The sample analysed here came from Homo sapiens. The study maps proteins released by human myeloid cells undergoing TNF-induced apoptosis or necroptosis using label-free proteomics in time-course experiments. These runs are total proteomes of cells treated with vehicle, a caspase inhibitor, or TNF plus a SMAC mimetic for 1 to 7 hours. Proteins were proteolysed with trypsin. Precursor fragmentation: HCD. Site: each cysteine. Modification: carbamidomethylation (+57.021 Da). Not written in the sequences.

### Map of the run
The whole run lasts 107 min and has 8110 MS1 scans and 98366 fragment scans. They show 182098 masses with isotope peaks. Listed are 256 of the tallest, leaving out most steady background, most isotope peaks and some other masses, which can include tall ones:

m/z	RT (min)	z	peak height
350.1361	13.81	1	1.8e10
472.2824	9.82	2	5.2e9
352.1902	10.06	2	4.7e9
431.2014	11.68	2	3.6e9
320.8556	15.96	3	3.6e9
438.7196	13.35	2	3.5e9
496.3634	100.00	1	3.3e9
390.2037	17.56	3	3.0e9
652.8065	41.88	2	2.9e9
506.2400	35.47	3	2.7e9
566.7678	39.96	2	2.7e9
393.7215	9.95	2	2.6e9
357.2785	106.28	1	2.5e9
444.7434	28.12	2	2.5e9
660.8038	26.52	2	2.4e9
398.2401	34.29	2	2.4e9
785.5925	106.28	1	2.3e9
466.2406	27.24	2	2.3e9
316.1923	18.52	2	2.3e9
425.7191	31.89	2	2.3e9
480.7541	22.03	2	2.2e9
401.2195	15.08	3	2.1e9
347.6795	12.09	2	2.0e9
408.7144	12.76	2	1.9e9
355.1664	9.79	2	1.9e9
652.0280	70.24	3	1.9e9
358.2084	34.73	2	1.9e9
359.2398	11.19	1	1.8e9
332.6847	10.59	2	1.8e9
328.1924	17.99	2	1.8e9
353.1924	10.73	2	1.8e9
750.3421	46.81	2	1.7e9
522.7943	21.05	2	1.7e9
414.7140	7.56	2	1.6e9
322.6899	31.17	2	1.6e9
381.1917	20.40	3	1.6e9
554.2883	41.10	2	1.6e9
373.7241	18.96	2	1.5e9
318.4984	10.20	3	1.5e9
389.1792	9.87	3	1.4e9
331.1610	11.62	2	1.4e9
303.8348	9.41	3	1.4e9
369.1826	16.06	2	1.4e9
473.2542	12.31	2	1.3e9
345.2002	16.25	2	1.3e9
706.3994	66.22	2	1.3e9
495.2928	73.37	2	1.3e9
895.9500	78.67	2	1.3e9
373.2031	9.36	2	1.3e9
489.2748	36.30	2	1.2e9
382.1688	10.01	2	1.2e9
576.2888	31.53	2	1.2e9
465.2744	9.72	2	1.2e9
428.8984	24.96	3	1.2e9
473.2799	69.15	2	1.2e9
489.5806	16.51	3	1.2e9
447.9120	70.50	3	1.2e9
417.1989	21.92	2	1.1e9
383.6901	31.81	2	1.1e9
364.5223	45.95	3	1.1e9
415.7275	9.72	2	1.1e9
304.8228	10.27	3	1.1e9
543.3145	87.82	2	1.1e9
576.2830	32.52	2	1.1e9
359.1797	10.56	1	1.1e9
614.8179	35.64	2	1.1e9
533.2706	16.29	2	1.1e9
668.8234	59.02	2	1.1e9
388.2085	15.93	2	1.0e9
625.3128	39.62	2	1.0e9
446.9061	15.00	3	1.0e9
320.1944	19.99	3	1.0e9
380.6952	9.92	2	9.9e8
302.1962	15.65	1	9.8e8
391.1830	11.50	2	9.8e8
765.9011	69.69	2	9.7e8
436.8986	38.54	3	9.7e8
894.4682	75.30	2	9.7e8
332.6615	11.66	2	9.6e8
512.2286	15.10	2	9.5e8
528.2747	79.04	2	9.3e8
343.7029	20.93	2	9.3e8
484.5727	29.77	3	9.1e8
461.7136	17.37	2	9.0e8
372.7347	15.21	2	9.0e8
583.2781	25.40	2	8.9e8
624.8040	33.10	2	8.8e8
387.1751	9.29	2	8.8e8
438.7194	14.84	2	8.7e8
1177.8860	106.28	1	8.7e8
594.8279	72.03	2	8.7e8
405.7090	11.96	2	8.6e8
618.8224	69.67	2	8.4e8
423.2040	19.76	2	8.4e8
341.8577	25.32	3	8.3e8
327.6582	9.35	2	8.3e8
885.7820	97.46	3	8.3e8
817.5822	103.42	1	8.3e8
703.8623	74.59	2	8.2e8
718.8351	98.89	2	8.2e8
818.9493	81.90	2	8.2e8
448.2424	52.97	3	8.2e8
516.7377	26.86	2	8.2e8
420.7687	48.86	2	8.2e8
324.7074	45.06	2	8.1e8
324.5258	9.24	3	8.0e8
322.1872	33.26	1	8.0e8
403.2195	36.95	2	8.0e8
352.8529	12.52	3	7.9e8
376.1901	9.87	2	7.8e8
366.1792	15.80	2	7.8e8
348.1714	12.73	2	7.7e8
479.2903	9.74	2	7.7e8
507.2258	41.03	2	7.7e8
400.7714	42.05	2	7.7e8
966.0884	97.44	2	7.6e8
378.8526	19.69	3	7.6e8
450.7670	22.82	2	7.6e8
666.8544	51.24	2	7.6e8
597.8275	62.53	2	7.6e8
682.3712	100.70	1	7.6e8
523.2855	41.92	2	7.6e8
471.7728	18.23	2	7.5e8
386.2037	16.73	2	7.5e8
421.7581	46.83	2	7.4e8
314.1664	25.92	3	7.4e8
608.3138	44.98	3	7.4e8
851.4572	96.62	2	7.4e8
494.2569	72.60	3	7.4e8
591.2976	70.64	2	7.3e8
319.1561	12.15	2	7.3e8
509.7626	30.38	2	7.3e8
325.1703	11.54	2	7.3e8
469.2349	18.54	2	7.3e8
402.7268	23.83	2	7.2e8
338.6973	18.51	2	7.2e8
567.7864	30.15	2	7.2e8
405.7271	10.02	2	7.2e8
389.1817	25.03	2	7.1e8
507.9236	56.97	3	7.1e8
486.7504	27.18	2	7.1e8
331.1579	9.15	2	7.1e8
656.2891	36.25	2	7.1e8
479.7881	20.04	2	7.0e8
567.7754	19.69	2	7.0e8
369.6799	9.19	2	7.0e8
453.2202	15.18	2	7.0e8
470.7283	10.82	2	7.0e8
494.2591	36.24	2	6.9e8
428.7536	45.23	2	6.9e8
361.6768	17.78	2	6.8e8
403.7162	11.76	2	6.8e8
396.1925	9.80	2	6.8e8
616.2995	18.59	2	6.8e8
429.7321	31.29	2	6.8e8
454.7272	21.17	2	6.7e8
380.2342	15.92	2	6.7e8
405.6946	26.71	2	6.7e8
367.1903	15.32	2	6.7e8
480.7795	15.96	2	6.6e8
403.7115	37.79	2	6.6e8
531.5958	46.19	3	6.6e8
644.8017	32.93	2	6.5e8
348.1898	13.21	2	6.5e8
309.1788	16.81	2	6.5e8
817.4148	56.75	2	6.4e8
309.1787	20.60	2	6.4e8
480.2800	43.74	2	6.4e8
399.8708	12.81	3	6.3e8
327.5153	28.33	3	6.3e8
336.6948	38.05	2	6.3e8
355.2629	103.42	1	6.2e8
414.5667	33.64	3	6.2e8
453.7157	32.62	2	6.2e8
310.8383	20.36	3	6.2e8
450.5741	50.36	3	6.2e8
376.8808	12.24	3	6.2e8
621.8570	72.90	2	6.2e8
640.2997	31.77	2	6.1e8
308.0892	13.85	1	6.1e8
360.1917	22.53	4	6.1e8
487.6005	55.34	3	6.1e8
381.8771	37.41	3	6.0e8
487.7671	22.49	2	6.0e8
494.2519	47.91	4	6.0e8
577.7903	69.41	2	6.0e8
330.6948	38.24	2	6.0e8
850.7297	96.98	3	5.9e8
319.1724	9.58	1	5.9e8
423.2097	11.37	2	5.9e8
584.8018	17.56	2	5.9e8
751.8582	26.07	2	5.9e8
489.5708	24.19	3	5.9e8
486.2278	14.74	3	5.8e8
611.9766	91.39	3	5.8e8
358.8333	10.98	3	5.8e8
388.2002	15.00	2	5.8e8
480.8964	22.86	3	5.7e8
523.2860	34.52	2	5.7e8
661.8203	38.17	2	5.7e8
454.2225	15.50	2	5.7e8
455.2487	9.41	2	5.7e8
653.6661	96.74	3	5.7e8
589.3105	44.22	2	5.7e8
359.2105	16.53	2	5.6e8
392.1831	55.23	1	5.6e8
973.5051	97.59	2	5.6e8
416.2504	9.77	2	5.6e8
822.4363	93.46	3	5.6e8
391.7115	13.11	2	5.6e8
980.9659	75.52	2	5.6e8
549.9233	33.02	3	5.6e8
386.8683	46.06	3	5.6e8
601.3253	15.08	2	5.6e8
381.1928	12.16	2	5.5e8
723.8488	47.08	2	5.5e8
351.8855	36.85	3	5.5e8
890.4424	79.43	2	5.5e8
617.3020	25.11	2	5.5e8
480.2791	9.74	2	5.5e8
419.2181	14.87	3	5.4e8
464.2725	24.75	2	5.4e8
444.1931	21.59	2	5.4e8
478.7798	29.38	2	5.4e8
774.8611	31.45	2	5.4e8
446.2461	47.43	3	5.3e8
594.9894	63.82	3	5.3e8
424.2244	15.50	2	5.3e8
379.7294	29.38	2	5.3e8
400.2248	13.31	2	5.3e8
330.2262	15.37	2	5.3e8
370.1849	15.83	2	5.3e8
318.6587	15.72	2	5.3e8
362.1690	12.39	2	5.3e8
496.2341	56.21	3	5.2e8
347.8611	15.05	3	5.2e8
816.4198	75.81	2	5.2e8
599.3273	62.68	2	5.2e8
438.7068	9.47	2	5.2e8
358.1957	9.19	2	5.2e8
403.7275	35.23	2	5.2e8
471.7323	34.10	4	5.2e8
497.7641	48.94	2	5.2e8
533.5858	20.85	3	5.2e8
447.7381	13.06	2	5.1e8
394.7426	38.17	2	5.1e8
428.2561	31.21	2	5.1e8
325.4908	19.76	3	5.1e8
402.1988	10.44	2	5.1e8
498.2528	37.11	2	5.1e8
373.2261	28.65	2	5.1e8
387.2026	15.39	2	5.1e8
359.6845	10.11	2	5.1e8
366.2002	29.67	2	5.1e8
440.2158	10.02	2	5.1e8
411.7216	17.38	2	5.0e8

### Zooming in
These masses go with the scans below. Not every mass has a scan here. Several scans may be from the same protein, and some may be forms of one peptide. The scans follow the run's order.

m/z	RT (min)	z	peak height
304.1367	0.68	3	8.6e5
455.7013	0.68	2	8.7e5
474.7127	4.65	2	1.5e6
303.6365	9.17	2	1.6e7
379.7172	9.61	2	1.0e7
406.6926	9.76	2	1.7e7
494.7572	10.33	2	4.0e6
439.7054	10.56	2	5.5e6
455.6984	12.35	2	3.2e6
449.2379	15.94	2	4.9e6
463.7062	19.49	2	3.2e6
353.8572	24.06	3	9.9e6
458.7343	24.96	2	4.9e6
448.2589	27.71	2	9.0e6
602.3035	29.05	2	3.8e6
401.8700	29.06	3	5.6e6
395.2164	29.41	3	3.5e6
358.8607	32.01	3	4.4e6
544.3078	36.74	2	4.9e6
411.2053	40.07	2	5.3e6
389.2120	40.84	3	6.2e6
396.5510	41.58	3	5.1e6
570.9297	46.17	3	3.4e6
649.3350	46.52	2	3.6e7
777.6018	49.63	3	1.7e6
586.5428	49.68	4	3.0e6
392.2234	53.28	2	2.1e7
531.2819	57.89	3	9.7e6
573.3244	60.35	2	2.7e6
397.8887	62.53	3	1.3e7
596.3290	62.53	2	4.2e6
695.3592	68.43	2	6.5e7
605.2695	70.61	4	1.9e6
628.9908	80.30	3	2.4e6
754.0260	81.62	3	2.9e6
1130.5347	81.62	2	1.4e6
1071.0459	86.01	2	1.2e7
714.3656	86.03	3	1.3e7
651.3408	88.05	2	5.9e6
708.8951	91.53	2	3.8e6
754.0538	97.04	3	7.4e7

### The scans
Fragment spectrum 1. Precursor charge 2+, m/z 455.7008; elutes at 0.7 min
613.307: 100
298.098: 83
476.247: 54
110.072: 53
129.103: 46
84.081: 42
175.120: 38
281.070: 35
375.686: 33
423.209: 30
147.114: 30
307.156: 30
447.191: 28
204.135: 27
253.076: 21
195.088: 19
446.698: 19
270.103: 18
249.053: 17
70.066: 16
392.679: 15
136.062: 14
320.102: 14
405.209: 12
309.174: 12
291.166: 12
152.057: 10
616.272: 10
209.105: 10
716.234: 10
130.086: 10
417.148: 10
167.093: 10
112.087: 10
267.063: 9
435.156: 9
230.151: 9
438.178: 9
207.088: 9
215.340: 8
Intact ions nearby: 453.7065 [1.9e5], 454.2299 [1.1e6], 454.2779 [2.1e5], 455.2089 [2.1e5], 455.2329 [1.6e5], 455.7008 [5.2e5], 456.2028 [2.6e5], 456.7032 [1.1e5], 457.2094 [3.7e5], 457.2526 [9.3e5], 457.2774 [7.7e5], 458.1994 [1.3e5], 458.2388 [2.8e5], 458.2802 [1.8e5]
Peptide candidates:
1. CHHATER | 99%
Assigned peaks: y5 613.307, b2 298.098, y4 476.247, immonium H 110.072, y1 175.120, y6^2+ 375.686, y5^2+ 307.156, parent-NH3^2+ 447.191, parent-H2O^2+ 446.698, a2 270.103, y3 405.209, int. HA 209.105, b3-H2O 417.148, immonium R-NH3 112.087, b3 435.156

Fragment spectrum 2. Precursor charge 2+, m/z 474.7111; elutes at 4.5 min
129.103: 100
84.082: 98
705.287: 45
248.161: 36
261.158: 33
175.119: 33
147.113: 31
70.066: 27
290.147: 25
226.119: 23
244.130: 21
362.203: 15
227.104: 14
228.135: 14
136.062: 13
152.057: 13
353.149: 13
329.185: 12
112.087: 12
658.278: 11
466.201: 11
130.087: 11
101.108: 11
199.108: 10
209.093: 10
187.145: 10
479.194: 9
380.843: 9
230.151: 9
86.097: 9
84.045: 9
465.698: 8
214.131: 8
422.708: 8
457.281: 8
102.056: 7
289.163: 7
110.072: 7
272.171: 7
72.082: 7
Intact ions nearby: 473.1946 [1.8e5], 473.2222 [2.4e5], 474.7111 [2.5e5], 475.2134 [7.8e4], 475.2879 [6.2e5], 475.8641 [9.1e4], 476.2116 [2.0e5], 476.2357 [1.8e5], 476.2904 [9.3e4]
Peptide candidates:
1. KDPEGCDK | 90%
Assigned peaks: y1-H2O 129.103, immonium K-NH3 84.082, y6 705.287, y1 147.113, immonium P 70.066, b2-H2O 226.119, b2 244.130, b2-NH3 227.104, y6^2+ 353.149, parent-NH3^2+ 466.201, y1-NH3 130.087, a1 101.108, y4 479.194, immonium E-H2O 84.045, parent-H2O^2+ 465.698, immonium E 102.056

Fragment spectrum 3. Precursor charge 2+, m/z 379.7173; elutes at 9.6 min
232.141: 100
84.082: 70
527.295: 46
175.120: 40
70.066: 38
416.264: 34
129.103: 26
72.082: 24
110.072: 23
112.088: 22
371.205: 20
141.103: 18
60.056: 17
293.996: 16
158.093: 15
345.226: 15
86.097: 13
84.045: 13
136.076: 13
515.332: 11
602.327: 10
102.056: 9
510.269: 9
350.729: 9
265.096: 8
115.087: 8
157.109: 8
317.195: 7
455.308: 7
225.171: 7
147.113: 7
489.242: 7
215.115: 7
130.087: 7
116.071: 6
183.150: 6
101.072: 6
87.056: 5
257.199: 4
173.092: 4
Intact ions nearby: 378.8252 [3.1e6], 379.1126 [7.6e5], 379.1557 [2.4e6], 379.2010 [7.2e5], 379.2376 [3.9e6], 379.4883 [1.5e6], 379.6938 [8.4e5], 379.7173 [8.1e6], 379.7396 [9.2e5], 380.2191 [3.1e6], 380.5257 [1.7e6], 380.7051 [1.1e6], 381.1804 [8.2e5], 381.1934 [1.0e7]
Peptide candidates:
1. RLAADGR | 99%
Assigned peaks: y2 232.141, b5 527.295, y1 175.120, immonium R-NH3 112.088, parent-NH3^2+ 371.205, y1-NH3 158.093, immonium L/I 86.097, y6 602.327, b5-NH3 510.269, y1-H2O 157.109, y5 489.242, y2-NH3 215.115

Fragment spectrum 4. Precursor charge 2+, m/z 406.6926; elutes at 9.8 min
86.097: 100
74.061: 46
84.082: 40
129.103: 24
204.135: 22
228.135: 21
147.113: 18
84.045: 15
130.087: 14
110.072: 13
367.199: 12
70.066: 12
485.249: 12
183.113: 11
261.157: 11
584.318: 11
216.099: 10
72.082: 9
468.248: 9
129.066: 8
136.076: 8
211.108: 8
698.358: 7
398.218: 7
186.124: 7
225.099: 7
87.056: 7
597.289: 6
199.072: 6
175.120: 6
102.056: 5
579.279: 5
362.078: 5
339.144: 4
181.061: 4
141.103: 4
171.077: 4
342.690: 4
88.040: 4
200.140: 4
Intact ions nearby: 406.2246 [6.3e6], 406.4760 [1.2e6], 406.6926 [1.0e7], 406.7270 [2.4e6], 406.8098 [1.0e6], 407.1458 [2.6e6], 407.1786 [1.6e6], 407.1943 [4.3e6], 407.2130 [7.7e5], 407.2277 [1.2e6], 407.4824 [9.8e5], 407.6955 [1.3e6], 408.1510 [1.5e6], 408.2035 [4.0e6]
Peptide candidates:
1. TNETYGK | 99%
Assigned peaks: a1 74.061, immonium K-NH3 84.082, y1-H2O 129.103, y2 204.135, y1 147.113, immonium E-H2O 84.045, y1-NH3 130.087, y3 367.199, b2 216.099, y4 468.248, immonium Y 136.076, y2-H2O 186.124, immonium N 87.056, y5 597.289, b2-NH3 199.072, immonium E 102.056, y5-H2O 579.279

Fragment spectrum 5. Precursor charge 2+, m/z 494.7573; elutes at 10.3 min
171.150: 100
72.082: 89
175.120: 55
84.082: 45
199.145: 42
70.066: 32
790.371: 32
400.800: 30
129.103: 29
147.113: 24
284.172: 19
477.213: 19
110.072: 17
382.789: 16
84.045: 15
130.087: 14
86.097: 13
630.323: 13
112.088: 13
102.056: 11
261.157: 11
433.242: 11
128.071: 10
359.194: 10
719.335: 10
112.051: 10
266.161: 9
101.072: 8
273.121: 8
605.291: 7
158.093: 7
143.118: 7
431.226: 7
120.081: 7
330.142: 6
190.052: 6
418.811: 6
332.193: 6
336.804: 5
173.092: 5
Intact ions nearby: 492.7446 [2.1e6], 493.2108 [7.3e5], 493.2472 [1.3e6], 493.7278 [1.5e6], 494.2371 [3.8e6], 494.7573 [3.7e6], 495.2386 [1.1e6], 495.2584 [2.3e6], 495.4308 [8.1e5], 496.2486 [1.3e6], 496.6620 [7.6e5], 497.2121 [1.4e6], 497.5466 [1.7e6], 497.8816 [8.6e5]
Peptide candidates:
1. VVANGDTANK | 99%
Assigned peaks: a2 171.150, immonium V 72.082, immonium K-NH3 84.082, b2 199.145, y8 790.371, y1-H2O 129.103, y1 147.113, y1-NH3 130.087, y2 261.157, y4 433.242, y7 719.335, y6 605.291, y3 332.193, int. TA 173.092

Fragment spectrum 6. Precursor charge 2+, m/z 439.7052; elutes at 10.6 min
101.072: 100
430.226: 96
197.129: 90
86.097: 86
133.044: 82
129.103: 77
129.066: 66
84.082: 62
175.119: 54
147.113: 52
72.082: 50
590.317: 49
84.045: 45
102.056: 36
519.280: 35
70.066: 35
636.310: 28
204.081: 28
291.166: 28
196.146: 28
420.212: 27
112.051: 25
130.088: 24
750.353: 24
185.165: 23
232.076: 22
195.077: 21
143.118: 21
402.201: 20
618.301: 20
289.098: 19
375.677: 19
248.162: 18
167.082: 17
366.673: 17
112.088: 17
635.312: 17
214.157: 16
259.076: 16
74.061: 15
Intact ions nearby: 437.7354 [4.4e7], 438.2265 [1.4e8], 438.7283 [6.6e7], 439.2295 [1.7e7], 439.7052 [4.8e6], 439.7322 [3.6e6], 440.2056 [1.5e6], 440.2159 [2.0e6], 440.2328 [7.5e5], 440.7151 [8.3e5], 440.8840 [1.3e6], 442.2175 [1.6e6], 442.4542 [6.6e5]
Peptide candidates:
1. GACAVEGSK | 99%
Assigned peaks: a2 101.072, immonium C(cam) 133.044, y1-H2O 129.103, b2 129.066, immonium K-NH3 84.082, y1 147.113, immonium V 72.082, y6 590.317, immonium E-H2O 84.045, immonium E 102.056, y5 519.280, y3 291.166, y4 420.212, y1-NH3 130.088, y7 750.353, y4-H2O 402.201, b3 289.098, y7^2+ 375.677, y7-H2O^2+ 366.673

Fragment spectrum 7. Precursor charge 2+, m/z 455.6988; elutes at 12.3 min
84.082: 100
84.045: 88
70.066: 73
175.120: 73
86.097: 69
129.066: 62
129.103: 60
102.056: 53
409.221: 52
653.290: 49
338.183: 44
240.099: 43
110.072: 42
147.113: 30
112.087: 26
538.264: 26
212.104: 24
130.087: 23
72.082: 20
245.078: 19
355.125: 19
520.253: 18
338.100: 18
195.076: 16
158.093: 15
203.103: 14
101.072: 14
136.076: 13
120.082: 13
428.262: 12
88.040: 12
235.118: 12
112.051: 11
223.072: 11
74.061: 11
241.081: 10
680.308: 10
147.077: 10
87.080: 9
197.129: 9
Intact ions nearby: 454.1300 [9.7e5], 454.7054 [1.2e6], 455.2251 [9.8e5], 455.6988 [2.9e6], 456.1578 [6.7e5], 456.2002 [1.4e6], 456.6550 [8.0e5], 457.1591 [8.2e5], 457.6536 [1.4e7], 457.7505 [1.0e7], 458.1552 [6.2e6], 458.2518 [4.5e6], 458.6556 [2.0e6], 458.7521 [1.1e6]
Peptide candidates:
1. EQDEAYR | 99%
Assigned peaks: immonium E-H2O 84.045, y1 175.120, a1 102.056, y3 409.221, y5 653.290, y2 338.183, b2-H2O 240.099, immonium R-NH3 112.087, y4 538.264, b3-H2O 355.125, y4-H2O 520.253, y1-NH3 158.093, immonium Q 101.072, immonium Y 136.076, immonium D 88.040, b2-NH3 241.081

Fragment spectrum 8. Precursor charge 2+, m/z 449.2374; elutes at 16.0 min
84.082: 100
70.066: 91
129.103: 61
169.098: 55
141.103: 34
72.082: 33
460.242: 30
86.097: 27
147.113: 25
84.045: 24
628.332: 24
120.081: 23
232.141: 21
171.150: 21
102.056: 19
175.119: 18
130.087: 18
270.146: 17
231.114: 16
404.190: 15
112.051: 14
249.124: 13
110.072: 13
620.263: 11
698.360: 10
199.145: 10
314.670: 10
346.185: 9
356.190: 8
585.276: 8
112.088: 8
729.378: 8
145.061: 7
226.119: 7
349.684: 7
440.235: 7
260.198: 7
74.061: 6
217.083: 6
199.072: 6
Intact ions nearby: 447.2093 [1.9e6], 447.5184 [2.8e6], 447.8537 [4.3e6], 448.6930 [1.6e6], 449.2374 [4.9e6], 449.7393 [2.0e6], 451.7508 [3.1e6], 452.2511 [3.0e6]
Peptide candidates:
1. PATPAPSEK | 98%
Assigned peaks: immonium K-NH3 84.082, immonium P 70.066, y1-H2O 129.103, b2 169.098, a2 141.103, y4 460.242, y1 147.113, immonium E-H2O 84.045, y6 628.332, immonium E 102.056, y1-NH3 130.087, b3 270.146, y6^2+ 314.670, y7-H2O^2+ 356.190, y7 729.378, parent-H2O^2+ 440.235, immonium T 74.061

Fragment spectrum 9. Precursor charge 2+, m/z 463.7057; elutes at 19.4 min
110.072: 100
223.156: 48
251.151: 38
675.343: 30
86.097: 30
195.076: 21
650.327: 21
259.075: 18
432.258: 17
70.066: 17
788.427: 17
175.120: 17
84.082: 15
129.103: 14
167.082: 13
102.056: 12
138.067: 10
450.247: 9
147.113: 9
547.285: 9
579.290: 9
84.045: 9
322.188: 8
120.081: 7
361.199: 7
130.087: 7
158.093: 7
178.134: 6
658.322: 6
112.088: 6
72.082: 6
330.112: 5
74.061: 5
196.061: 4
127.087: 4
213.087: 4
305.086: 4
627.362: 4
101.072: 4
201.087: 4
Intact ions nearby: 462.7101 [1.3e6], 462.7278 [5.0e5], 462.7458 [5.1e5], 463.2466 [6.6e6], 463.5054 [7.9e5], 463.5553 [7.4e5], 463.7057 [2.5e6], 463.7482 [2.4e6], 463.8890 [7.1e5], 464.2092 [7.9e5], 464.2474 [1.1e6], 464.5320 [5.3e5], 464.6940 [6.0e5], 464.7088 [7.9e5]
Peptide candidates:
1. EM(+15.99)AEQFR | 99%
Assigned peaks: y5 650.327, b2-H2O 259.075, y1 175.120, a1 102.056, y3 450.247, y4 579.290, immonium E-H2O 84.045, y2 322.188, immonium F 120.081, y1-NH3 158.093, immonium R-NH3 112.088, b3-H2O 330.112, b2-CH4SO 213.087, immonium Q 101.072
Looks chimeric with: HLQDLSGR, 2+, precursor 463.25. Ions: b2 251.151, y4 432.258, y5 547.285, y6 675.343, y7 788.427

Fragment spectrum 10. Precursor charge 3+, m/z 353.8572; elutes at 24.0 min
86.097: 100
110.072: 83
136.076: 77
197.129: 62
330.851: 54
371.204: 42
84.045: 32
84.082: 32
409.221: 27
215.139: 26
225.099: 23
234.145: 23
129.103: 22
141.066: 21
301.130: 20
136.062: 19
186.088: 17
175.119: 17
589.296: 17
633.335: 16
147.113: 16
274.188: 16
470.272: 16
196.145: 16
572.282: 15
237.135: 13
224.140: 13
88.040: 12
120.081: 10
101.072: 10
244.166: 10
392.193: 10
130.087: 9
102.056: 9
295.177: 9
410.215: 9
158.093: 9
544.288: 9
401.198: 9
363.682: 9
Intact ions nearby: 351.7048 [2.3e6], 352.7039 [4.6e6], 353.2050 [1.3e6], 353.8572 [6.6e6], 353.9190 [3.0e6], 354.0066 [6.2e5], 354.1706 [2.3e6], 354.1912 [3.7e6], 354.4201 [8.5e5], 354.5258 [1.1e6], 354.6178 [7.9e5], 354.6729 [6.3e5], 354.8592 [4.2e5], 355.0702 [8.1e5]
Peptide candidates:
1. QLANYVHSK | 99%
Assigned peaks: immonium L/I 86.097, immonium H 110.072, immonium Y 136.076, y3 371.204, immonium Q-NH3 84.045, immonium K-NH3 84.082, b4-H2O 409.221, int. HS 225.099, y2 234.145, y1-H2O 129.103, int. AN 186.088, y5 633.335, y1 147.113, y4 470.272, b5-H2O 572.282, int. VH 237.135, b2-H2O 224.140, a1 101.072, y1-NH3 130.087, b3-H2O 295.177, int. AN-CO 158.093, y7-NH3^2+ 401.198

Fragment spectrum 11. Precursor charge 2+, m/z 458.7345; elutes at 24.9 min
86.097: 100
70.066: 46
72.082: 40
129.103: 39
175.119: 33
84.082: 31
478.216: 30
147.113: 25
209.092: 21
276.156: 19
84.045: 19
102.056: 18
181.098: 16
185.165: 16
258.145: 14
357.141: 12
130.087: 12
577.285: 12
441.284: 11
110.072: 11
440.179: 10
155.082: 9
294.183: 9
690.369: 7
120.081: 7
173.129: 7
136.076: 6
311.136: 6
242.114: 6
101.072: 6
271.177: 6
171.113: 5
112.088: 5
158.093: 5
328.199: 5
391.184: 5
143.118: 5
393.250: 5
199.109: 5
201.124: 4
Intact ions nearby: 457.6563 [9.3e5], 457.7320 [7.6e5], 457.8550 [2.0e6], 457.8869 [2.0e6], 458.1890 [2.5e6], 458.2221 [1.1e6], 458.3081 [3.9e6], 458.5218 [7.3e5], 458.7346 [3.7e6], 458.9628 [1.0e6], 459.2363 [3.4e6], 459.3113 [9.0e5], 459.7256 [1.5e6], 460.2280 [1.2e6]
Peptide candidates:
1. EPLVSDEK | 99%
Assigned peaks: immonium L/I 86.097, immonium P 70.066, immonium V 72.082, y1-H2O 129.103, immonium K-NH3 84.082, y4 478.216, y1 147.113, b2-H2O 209.092, y2 276.156, immonium E-H2O 84.045, a1 102.056, y2-H2O 258.145, y1-NH3 130.087, y5 577.285, y6 690.369, y3 391.184, a2 199.109

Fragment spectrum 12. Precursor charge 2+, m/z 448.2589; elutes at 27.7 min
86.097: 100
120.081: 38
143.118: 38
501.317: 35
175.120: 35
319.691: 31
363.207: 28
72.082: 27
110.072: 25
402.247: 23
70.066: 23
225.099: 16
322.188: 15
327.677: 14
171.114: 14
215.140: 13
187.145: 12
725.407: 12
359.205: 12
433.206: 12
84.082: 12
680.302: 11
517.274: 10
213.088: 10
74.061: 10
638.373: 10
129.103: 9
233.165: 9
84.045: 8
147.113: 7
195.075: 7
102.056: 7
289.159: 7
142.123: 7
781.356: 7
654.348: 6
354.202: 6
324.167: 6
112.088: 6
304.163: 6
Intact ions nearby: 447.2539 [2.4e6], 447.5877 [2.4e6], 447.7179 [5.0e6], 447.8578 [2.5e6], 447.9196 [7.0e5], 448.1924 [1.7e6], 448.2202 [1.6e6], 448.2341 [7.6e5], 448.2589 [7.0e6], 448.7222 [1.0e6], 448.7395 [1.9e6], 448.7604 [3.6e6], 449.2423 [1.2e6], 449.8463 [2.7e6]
Peptide candidates:
1. GLSHVLNR | 99%
Assigned peaks: immonium L/I 86.097, a2 143.118, y4 501.317, y1 175.120, y5^2+ 319.691, y6^2+ 363.207, immonium V 72.082, immonium H 110.072, y3 402.247, int. SH 225.099, b2 171.114, y6 725.407, y5 638.373, y2 289.159, y6-H2O^2+ 354.202, int. SHV 324.167, immonium R-NH3 112.088

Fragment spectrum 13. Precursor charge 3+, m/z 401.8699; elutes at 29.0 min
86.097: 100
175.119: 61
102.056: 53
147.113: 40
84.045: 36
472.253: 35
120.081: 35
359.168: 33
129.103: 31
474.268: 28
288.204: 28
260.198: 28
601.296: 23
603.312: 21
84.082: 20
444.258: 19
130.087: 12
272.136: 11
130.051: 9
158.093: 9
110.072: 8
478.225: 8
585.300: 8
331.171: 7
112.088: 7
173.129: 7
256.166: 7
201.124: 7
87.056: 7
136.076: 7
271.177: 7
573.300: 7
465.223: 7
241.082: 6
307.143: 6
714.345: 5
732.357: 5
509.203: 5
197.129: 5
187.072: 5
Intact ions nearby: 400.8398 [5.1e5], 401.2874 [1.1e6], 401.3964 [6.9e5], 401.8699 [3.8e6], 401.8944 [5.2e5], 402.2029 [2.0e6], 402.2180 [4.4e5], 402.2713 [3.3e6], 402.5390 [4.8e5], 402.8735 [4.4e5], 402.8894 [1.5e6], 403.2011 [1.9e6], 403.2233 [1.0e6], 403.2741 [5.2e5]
Peptide candidates:
1. RDSLEEGELR | 99%
Assigned peaks: immonium L/I 86.097, y1 175.119, immonium E 102.056, immonium E-H2O 84.045, b4 472.253, b3 359.168, y4 474.268, y2 288.204, b5 601.296, y5 603.312, a4 444.258, b2 272.136, y1-NH3 158.093, y5-H2O 585.300, a3 331.171, immonium R-NH3 112.088, int. SL-CO 173.129, int. SL 201.124, y2-NH3 271.177, a5 573.300, y6-H2O 714.345, y6 732.357, int. EG 187.072

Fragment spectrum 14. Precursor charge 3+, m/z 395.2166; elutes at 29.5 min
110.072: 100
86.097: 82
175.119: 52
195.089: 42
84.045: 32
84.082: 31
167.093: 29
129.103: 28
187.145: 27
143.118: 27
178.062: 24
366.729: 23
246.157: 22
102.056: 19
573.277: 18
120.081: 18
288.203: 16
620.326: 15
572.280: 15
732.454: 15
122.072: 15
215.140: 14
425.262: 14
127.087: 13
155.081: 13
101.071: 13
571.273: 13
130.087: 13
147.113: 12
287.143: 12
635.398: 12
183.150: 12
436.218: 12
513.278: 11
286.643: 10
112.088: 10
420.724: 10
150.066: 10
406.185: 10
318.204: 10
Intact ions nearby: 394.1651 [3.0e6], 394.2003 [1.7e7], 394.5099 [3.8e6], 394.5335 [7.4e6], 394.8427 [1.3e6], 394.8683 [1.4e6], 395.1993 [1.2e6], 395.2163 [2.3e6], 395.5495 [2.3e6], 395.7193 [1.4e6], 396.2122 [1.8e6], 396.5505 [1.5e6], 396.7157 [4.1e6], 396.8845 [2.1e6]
Peptide candidates:
1. EGAGHPPLHLR | 99%
Assigned peaks: immonium H 110.072, immonium L/I 86.097, y1 175.119, immonium E-H2O 84.045, y6^2+ 366.729, a1 102.056, y2 288.203, y6 732.454, y3 425.262, y5 635.398, immonium R-NH3 112.088, y5^2+ 318.204

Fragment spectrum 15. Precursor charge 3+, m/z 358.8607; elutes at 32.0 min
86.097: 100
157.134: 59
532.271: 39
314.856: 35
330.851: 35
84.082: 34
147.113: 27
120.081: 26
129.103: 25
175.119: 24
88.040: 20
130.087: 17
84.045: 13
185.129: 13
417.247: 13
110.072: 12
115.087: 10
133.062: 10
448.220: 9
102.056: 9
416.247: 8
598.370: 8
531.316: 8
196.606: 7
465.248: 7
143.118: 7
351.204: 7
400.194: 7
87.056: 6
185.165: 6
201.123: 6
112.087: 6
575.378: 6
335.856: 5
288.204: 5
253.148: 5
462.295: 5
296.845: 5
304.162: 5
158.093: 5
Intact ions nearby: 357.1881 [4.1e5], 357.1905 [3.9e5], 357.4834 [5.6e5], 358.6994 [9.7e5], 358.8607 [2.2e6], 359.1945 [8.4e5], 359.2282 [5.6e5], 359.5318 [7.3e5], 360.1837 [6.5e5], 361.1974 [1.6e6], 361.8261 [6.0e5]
Peptide candidates:
1. DQRPLNGFK | 99%
Assigned peaks: immonium L/I 86.097, immonium K-NH3 84.082, y1 147.113, immonium F 120.081, y1-H2O 129.103, a1 88.040, y1-NH3 130.087, immonium Q-NH3 84.045, y4-NH3 448.220, y7^2+ 416.247, y4 465.248, y3 351.204, b3 400.194, immonium N 87.056, immonium R-NH3 112.087

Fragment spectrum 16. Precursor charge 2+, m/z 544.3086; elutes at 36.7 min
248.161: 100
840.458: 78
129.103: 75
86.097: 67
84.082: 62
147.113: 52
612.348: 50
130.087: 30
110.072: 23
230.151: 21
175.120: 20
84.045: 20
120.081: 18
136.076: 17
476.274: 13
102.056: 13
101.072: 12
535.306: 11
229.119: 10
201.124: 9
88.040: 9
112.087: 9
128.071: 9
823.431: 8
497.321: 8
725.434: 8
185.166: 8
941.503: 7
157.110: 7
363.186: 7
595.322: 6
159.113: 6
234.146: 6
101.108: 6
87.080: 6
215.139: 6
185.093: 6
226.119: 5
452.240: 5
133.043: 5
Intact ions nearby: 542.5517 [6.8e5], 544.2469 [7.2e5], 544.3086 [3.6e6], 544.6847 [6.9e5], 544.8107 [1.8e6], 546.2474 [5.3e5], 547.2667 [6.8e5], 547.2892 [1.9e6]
Peptide candidates:
1. RQIVDLDTK | 99%
Assigned peaks: y2 248.161, b7 840.458, y1-H2O 129.103, immonium L/I 86.097, immonium K-NH3 84.082, y1 147.113, b5 612.348, y1-NH3 130.087, y2-H2O 230.151, immonium Q-NH3 84.045, y4 476.274, immonium Q 101.072, parent-H2O^2+ 535.306, int. DL 229.119, int. DL-CO 201.124, immonium D 88.040, immonium R-NH3 112.087, b7-NH3 823.431, b4 497.321, b6 725.434, b8 941.503, y3 363.186, b5-NH3 595.322, immonium K 101.108

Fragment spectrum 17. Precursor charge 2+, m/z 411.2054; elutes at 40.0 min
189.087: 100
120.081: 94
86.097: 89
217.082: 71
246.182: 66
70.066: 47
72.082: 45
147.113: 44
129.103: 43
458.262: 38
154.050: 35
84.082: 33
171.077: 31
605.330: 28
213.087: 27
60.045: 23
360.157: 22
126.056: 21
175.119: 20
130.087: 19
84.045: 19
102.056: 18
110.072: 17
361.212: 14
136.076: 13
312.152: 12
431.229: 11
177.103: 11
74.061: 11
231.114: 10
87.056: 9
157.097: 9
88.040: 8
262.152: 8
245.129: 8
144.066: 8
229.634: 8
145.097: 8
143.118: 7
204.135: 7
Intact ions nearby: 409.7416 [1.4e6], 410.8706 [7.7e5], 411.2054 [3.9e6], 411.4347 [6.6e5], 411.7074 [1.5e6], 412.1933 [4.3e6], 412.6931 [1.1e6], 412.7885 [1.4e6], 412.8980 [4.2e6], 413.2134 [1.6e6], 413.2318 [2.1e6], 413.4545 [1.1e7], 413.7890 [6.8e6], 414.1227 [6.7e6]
Peptide candidates:
1. SEFPDVK | 99%
Assigned peaks: a2 189.087, immonium F 120.081, b2 217.082, y2 246.182, immonium P 70.066, immonium V 72.082, y1 147.113, y1-H2O 129.103, y4 458.262, immonium K-NH3 84.082, y5 605.330, int. PD 213.087, a1 60.045, int. FPD 360.157, y1-NH3 130.087, immonium E-H2O 84.045, immonium E 102.056, y3 361.212, immonium D 88.040, int. FP 245.129, y4^2+ 229.634

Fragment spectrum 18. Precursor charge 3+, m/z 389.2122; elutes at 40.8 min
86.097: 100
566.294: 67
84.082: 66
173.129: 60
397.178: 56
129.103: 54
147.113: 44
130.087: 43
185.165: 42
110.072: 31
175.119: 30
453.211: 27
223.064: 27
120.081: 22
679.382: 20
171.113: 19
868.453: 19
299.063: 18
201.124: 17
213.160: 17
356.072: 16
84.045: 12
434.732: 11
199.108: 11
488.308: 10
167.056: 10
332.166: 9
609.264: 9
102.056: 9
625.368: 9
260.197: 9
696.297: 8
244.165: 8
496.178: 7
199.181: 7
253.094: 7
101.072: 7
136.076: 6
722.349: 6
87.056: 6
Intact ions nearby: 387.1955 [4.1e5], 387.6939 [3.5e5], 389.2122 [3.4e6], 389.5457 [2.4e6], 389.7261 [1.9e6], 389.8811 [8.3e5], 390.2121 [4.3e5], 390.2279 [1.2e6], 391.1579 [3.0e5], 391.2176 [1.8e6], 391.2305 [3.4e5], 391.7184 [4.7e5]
Peptide candidates:
1. PTVNEHDLLK | 99%
Assigned peaks: immonium L/I 86.097, immonium K-NH3 84.082, b7^2+ 397.178, y1-H2O 129.103, y1 147.113, y1-NH3 130.087, immonium H 110.072, a2 171.113, y7 868.453, immonium E-H2O 84.045, y7^2+ 434.732, b2 199.108, y4 488.308, immonium E 102.056, y5 625.368, y2 260.197, int. NEHD 496.178, immonium N 87.056

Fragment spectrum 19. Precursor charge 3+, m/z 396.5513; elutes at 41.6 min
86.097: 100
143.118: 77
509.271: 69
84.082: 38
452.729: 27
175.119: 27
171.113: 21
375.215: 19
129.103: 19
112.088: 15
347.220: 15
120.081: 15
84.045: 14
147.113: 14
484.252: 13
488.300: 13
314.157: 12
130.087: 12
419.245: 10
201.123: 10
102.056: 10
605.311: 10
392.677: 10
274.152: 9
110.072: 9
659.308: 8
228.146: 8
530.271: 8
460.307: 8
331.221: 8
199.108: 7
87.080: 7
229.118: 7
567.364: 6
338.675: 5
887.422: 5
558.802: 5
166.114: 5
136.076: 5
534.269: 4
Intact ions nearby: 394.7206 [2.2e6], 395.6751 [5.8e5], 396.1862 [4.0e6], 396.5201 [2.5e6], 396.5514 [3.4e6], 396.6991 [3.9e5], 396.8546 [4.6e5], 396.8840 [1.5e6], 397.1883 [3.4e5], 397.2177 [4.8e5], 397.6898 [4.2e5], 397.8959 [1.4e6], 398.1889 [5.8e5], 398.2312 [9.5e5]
Peptide candidates:
1. AVLDLESERR | 99%
Assigned peaks: immonium L/I 86.097, a2 143.118, y8^2+ 509.271, y7^2+ 452.729, y1 175.119, b2 171.113, immonium R-NH3 112.088, immonium E-H2O 84.045, int. LD-CO 201.123, immonium E 102.056, y4^2+ 274.152, y5-NH3 659.308, y4-NH3 530.271, y2 331.221, int. LD 229.118, y5^2+ 338.675, y7-NH3 887.422, y9^2+ 558.802, y2^2+ 166.114

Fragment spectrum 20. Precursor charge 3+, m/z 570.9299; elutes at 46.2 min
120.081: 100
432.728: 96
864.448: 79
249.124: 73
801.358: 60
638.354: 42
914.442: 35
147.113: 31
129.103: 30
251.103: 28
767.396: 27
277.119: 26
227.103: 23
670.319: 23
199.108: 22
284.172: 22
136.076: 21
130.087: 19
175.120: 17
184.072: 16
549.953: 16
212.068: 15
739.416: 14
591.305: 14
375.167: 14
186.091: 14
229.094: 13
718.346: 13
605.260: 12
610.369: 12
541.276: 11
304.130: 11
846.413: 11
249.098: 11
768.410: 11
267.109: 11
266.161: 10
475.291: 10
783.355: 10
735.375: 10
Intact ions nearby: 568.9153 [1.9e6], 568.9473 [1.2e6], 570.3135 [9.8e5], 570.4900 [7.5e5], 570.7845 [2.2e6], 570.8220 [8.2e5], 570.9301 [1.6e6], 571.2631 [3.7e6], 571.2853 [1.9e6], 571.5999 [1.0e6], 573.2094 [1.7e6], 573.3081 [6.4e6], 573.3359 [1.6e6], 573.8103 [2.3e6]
Peptide candidates:
1. NNEDGPGLIMEEQHK | 99%
Assigned peaks: y6 801.358, y7 914.442, y1 147.113, y1-H2O 129.103, y5 670.319, y2 284.172, y1-NH3 130.087, b2-NH3 212.068, y10^2+ 591.305, b2 229.094, y4 541.276, y2-H2O 266.161, y6-H2O 783.355
Looks chimeric with: FEPEYSQIK, 2+, precursor 570.78. Ions: b2 277.119, y4 475.291, y5 638.354, y6 767.396, y7 864.448

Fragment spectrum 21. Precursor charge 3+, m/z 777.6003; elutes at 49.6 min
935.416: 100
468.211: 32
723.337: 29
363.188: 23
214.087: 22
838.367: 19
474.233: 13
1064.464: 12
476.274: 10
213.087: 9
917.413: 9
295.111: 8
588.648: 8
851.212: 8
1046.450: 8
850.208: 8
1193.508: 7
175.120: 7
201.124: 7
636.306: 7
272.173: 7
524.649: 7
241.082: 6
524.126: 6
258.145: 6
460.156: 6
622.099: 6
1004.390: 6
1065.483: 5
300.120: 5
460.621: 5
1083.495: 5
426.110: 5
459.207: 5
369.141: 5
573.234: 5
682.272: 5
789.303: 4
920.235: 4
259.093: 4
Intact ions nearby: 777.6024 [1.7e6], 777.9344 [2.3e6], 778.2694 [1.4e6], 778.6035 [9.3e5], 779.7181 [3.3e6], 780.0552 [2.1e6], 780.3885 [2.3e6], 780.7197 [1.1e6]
Peptide candidates:
1. FM(+15.99)CNLDCQEEPDSCISEK plus an iron(III) ion in place of three protons (+52.911 Da), site not determined | 90%
Assigned peaks: y8 935.416, y8^2+ 468.211, y6 723.337, y3 363.188, y7 838.367, y9 1064.464, y4 476.274, int. PD 213.087, y8-H2O 917.413, b2 295.111, b6 isotope 851.212, y9-H2O 1046.450, b6 850.208, y10 1193.508, int. IS 201.124, y5 636.306, int. EE-H2O 241.082, y2-H2O 258.145, int. PDS 300.120, y8-H2O^2+ 459.207, int. PDSCI 573.234, b5 682.272, int. EE 259.093

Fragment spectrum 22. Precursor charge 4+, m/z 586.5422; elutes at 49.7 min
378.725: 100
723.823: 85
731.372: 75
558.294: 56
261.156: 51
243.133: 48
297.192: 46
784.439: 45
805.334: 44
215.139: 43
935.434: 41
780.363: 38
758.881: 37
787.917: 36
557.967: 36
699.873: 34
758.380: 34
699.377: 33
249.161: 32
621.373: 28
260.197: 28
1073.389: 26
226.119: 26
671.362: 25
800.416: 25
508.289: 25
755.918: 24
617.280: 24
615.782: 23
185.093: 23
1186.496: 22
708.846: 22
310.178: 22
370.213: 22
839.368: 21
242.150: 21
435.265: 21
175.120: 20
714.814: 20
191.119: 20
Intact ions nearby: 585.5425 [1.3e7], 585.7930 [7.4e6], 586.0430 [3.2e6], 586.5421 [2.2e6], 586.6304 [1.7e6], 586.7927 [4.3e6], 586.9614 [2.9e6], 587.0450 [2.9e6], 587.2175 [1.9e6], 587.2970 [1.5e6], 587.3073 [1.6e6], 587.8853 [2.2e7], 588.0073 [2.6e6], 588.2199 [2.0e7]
Peptide candidates:
1. HKLEIYISEGTHSTEEDINK | 90%
Assigned peaks: y13^2+ 723.823, y2 261.156, b6 784.439, y8 935.434, y14^2+ 780.363, b5 621.373, b4 508.289, y11^2+ 615.782, y13-H2O^2+ 714.814

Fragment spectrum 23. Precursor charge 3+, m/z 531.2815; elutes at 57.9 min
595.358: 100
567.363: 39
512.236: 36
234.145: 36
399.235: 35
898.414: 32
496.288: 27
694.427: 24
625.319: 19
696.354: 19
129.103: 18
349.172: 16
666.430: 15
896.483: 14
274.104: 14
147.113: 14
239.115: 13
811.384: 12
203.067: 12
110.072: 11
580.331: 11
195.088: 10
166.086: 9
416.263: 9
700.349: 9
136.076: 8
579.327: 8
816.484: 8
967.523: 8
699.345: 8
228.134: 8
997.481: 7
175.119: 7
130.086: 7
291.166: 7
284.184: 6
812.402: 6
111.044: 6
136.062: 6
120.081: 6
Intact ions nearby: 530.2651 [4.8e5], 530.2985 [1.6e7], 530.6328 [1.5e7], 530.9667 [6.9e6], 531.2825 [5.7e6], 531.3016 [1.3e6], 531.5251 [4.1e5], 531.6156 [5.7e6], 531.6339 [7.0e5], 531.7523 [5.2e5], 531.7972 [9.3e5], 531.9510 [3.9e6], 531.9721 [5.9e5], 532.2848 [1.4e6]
Peptide candidates:
1. RLEPVVSDAIYDSK | 99%
Assigned peaks: b5 595.358, a5 567.363, y4 512.236, y2 234.145, b3 399.235, y8 898.414, b4 496.288, b6 694.427, y5 625.319, y6 696.354, y1-H2O 129.103, y3 349.172, a6 666.430, b8 896.483, int. SDA 274.104, y1 147.113, y7 811.384, int. SD 203.067, y3-H2O^2+ 166.086, immonium Y 136.076, b9 967.523, y9 997.481, y1-NH3 130.086

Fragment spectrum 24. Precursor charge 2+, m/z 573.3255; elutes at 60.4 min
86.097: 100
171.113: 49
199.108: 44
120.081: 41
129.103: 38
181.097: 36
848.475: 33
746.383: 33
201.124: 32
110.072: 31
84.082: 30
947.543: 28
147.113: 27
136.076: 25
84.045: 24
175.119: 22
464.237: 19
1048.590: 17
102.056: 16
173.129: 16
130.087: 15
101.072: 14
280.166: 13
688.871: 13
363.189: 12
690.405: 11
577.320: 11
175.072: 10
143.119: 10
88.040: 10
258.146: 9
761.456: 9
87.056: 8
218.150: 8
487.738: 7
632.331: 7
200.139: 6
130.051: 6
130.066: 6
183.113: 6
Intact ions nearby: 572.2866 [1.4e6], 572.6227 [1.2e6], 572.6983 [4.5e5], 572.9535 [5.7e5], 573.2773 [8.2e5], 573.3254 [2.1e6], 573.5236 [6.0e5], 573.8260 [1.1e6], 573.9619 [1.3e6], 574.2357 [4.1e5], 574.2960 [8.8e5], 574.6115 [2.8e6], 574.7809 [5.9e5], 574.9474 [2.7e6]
Peptide candidates:
1. PTVSALLTSEK | 99%
Assigned peaks: immonium L/I 86.097, a2 171.113, b2 199.108, y1-H2O 129.103, b2-H2O 181.097, y8 848.475, int. TV 201.124, immonium K-NH3 84.082, y9 947.543, y1 147.113, immonium E-H2O 84.045, y4 464.237, y10 1048.590, immonium E 102.056, int. TV-CO 173.129, y1-NH3 130.087, b3-H2O 280.166, y3 363.189, y6 690.405, y5 577.320, y2-H2O 258.146, int. TV-H2O 183.113

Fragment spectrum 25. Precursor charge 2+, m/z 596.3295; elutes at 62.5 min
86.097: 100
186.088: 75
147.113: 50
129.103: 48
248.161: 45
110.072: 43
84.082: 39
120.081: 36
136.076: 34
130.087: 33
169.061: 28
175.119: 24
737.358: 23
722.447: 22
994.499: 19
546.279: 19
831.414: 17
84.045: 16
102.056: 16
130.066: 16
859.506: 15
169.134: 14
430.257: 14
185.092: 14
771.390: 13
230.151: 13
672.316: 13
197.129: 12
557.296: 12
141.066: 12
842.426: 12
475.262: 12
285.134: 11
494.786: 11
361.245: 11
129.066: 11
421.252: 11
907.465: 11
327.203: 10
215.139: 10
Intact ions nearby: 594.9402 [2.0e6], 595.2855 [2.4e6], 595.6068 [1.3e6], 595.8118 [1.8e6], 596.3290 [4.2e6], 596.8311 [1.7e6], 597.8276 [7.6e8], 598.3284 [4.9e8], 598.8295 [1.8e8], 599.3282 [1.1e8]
Peptide candidates:
1. GQFHTFLLTK | 99%
Assigned peaks: immonium L/I 86.097, b2 186.088, y1 147.113, y1-H2O 129.103, y2 248.161, immonium H 110.072, immonium K-NH3 84.082, immonium F 120.081, y1-NH3 130.087, b2-NH3 169.061, y6 722.447, b7 831.414, immonium Q-NH3 84.045, y7 859.506, y7^2+ 430.257, y2-H2O 230.151, int. LT-H2O 197.129, int. FH 285.134, y8-H2O^2+ 494.786, y3 361.245, y7-H2O^2+ 421.252, int. LT 215.139

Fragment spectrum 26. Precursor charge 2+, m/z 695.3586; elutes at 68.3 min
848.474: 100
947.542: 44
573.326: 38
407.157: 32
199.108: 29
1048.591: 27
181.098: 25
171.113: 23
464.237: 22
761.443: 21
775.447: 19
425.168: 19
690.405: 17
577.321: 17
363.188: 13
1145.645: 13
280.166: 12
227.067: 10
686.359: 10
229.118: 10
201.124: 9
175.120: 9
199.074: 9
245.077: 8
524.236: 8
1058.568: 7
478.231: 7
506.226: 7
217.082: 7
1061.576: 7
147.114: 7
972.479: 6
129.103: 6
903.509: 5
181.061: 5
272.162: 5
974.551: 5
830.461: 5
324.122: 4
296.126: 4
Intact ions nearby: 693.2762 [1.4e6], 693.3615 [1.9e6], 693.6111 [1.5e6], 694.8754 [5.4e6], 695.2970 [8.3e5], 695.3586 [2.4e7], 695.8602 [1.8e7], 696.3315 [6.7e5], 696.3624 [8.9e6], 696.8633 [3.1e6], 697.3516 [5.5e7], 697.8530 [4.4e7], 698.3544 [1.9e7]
Against scan 24, the neutral mass is about 244.07 Da heavier. Recurring here: scan 24's y1, y3, y4, y5, y6, y8, y9 and y10.
Peptide candidates:
1. EDPTVSALLTSEK | 99%
Assigned peaks: y8 848.474, y9 947.542, y11^2+ 573.326, int. PT 199.108, y10 1048.591, int. PT-H2O 181.098, int. PT-CO 171.113, y4 464.237, y7 761.443, b4-H2O 425.168, y6 690.405, y5 577.321, y3 363.188, y11 1145.645, b2-H2O 227.067, parent-H2O^2+ 686.359, int. TV 201.124, b2 245.077, b5-H2O 524.236, a2 217.082, y1 147.114, y1-H2O 129.103, int. SAL 272.162, y8-H2O 830.461, b3-H2O 324.122

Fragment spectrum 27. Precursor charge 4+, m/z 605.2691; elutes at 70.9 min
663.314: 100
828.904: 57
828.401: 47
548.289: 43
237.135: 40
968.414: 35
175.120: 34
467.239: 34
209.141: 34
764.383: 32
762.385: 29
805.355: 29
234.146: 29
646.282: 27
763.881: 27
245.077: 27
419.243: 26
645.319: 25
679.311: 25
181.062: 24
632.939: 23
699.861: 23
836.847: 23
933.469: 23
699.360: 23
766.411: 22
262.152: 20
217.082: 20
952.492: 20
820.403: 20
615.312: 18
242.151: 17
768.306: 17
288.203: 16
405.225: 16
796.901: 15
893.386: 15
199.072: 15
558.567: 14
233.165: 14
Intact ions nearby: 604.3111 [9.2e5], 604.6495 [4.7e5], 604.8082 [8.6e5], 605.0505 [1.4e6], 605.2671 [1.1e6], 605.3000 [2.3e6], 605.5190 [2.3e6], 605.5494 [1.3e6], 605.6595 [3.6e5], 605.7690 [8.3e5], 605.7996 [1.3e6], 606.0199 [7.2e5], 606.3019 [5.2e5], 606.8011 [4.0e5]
Peptide candidates:
1. EDFLQLHEDWHYCGPQESK | 99%
Assigned peaks: y8 968.414, y7 805.355, y2 234.146, y10^2+ 646.282, b2 245.077, y6 645.319, y13^2+ 836.847, a2 217.082, y12^2+ 768.306, y14^2+ 893.386

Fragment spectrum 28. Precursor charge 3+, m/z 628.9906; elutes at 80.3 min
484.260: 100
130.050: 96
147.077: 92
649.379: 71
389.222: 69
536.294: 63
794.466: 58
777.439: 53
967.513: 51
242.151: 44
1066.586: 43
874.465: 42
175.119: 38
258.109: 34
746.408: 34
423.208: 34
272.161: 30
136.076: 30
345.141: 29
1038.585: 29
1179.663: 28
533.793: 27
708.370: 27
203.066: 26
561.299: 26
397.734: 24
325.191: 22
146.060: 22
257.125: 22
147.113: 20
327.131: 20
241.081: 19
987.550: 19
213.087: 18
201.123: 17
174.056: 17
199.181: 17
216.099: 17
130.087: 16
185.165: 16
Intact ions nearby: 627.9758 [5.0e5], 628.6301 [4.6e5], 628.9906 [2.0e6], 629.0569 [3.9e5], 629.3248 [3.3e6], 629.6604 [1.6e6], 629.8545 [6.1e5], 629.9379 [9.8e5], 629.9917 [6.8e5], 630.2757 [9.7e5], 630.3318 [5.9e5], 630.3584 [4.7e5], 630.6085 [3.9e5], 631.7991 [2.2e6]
Peptide candidates:
1. RHEILQW(+3.99)VLQTDSQQ | 90%
Assigned peaks: b7^2+ 484.260, y1-NH3 130.050, y1 147.077, b5 649.379, b6^2+ 389.222, b4 536.294, b6 777.439, b7 967.513, int. LQ 242.151, b8 1066.586, y2-NH3 258.109, b3 423.208, y3-NH3 345.141, a8 1038.585, b9 1179.663, b8^2+ 533.793, int. DS 203.066, b5^2+ 325.191, y2-H2O 257.125, int. SQ 216.099

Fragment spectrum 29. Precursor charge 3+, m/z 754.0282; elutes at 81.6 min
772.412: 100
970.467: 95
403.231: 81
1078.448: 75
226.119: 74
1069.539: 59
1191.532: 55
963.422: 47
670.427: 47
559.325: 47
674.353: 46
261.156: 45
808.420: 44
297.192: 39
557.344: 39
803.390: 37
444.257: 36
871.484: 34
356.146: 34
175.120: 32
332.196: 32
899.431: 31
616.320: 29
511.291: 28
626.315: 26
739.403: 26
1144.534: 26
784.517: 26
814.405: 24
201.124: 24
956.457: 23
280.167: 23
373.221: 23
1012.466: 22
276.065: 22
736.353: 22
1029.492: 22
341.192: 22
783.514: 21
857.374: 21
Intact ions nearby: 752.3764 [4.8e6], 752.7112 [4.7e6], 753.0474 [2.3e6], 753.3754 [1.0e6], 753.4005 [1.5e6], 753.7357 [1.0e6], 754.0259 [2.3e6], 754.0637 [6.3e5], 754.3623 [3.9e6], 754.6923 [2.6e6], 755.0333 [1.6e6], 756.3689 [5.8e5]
Peptide candidates:
1. IPSLNVDCAVLDCEDGVAANK | 99%
Assigned peaks: b9 970.467, y4 403.231, y10 1078.448, b10 1069.539, y11 1191.532, y9 963.422, y6 559.325, y7 674.353, y2 261.156, y8 803.390, y3 332.196, b8 899.431, int. PSLNV 511.291, int. PSLNVD 626.315, b7 739.403, int. SL 201.124, y6^2+ 280.167, int. DC 276.065
Looks chimeric with: IDRIEESDQGPYAIILAPTR, 3+, precursor 753.07. Ions: y1 175.120, y3 373.221, y4 444.257, y5 557.344, y6 670.427, y7 783.514

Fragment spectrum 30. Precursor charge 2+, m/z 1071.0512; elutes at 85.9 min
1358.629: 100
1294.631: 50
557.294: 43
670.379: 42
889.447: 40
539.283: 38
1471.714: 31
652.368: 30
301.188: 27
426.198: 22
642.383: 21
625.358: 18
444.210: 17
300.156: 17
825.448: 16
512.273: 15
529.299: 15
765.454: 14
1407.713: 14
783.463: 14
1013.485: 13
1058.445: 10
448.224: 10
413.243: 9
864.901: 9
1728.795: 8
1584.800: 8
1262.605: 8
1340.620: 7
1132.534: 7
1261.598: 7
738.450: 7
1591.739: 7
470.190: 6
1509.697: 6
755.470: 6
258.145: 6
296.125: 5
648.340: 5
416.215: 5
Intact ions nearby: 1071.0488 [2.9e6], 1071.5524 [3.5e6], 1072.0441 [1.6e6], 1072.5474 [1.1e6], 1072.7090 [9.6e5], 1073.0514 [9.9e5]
Peptide candidates:
1. SGLGELILPENEPGSSIM(+15.99)PGK | 90%
Assigned peaks: y13 1358.629, y13-CH4SO 1294.631, b6 557.294, b7 670.379, y9 889.447, b6-H2O 539.283, y14 1471.714, b7-H2O 652.368, y3 301.188, b5-H2O 426.198, a7 642.383, b5 444.210, int. LGE 300.156, y9-CH4SO 825.448, a6 529.299, b8-H2O 765.454, y14-CH4SO 1407.713, b8 783.463, y4 448.224, int. LGEL 413.243, y15 1584.800, y13-H2O 1340.620, y11 1132.534, int. PENE 470.190, a8 755.470, b3 258.145, y6 648.340, a5 416.215

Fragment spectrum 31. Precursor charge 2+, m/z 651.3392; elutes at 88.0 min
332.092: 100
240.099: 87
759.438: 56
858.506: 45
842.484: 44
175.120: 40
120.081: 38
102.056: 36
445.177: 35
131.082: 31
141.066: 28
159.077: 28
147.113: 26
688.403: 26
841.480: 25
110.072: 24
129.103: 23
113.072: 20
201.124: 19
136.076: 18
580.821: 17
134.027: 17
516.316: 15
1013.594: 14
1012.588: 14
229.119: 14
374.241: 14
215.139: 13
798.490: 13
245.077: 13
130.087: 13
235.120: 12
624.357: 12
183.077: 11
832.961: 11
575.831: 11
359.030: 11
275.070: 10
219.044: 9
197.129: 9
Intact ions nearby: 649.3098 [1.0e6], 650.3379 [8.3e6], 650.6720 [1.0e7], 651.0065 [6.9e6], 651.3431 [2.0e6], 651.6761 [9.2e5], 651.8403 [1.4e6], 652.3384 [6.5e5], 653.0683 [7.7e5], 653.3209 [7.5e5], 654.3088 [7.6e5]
Peptide candidates: unidentified

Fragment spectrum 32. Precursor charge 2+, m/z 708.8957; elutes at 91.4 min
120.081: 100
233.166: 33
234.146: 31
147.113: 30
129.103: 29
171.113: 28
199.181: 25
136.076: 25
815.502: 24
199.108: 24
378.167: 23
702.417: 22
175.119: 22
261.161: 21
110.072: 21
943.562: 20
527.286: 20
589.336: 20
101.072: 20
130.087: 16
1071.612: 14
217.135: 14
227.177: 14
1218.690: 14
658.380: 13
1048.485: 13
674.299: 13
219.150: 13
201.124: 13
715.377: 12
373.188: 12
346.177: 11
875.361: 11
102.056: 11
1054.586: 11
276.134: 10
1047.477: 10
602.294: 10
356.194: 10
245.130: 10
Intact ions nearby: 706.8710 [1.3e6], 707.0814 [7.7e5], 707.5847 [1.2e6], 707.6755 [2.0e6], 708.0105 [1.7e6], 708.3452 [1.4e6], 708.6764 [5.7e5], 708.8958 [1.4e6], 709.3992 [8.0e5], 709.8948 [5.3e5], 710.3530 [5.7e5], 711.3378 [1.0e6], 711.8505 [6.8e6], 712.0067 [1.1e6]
Peptide candidates:
1. TPFQQIINQISK | 99%
Assigned peaks: immonium F 120.081, y2 234.146, y1 147.113, y1-H2O 129.103, a2 171.113, int. II-CO 199.181, y7 815.502, b2 199.108, y6 702.417, y8 943.562, y5 589.336, immonium Q 101.072, y1-NH3 130.087, y9 1071.612, int. PF-CO 217.135, int. II 227.177, y10 1218.690, y11^2+ 658.380, int. IS 201.124, b6 715.377, int. PFQ 373.188, b3 346.177, y9-NH3 1054.586, int. FQ 276.134, b5 602.294, int. INQ 356.194, int. PF 245.130

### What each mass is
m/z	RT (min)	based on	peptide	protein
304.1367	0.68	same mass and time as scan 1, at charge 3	CHHATER	SPTLC2
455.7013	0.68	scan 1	CHHATER	SPTLC2
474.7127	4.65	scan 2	KDPEGCDK	NFKB1
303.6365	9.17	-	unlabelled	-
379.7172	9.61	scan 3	RLAADGR	SNW1 (or a close relative)
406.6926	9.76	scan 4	TNETYGK	CSTA
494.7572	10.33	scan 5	VVANGDTANK	MRI1
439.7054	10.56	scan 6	GACAVEGSK	HLTF
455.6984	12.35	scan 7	EQDEAYR	FAF1
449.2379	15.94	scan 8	PATPAPSEK	CHD3
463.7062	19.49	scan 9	EM(+15.99)AEQFR	FAF1
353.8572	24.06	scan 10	QLANYVHSK	GLA
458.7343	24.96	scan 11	EPLVSDEK	TTK
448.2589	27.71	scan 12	GLSHVLNR	MMS19
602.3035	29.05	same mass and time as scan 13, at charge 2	RDSLEEGELR	CDK11A (or a close relative)
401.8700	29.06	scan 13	RDSLEEGELR	CDK11A (or a close relative)
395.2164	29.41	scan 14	EGAGHPPLHLR	LILRA2
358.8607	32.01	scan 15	DQRPLNGFK	MMS19
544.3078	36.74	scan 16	RQIVDLDTK	PDRG1
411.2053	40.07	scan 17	SEFPDVK	SPPL2A
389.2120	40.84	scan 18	PTVNEHDLLK	VPS4B
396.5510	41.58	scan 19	AVLDLESERR	HLTF
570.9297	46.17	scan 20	NNEDGPGLIMEEQHK	METTL2B (or a close relative)
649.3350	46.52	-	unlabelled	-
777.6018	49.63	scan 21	FM(+15.99)CNLDCQEEPDSCISEK and an iron(III) ion in place of three protons (+52.911 Da), position not fixed by the fragments	GLA
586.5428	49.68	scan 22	HKLEIYISEGTHSTEEDINK	CIAO2A
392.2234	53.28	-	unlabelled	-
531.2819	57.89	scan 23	RLEPVVSDAIYDSK	NFKB1
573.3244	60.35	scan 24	PTVSALLTSEK	GSTO1
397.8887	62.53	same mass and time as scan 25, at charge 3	GQFHTFLLTK	LILRA2
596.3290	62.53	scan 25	GQFHTFLLTK	LILRA2
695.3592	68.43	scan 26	EDPTVSALLTSEK	GSTO1
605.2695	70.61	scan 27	EDFLQLHEDWHYCGPQESK	POP1
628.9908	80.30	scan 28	RHEILQW(+3.99)VLQTDSQQ	LRRC59
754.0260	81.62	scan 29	IPSLNVDCAVLDCEDGVAANK	CLYBL
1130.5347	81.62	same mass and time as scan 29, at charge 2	IPSLNVDCAVLDCEDGVAANK	CLYBL
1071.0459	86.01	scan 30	SGLGELILPENEPGSSIM(+15.99)PGK	FH
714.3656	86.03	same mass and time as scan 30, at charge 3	SGLGELILPENEPGSSIM(+15.99)PGK	FH
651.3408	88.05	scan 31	unlabelled	-
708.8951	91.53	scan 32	TPFQQIINQISK	TTK
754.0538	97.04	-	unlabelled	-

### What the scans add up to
- Scans 2 and 23: 2 peptides of Nuclear factor NF-kappa-B p105 subunit (NFKB1, P19838). These scans cover residues 230-243 and 441-448 of its 968 residues.
- Scans 6 and 19: 2 peptides of Helicase-like transcription factor (HLTF, Q14527). These scans cover residues 459-467 and 572-581 of its 1009 residues.
- Scans 7 and 9: 2 peptides of FAS-associated factor 1 (FAF1, Q9UNN5). These scans cover residues 510-516 and 532-538 of its 650 residues.
- Scans 10 and 21: 2 peptides of Alpha-galactosidase A (GLA, P06280). These scans cover residues 50-67 and 119-127 of its 429 residues.
- Scans 11 and 32: 2 peptides of Dual specificity protein kinase TTK (TTK, P33981). These scans cover residues 337-344 and 732-743 of its 857 residues.
- Scans 12 and 15: 2 peptides of MMS19 nucleotide excision repair protein homolog (MMS19, Q96T76). These scans cover residues 433-441 and 894-901 of its 1030 residues.
- Scans 14 and 25: 2 peptides of Leukocyte immunoglobulin-like receptor subfamily A member 2 (LILRA2, Q8N149). These scans cover residues 348-368 of its 483 residues.
- Scans 24 and 26: 2 peptides of Glutathione S-transferase omega-1 (GSTO1, P78417). These scans cover residues 208-220 of its 241 residues.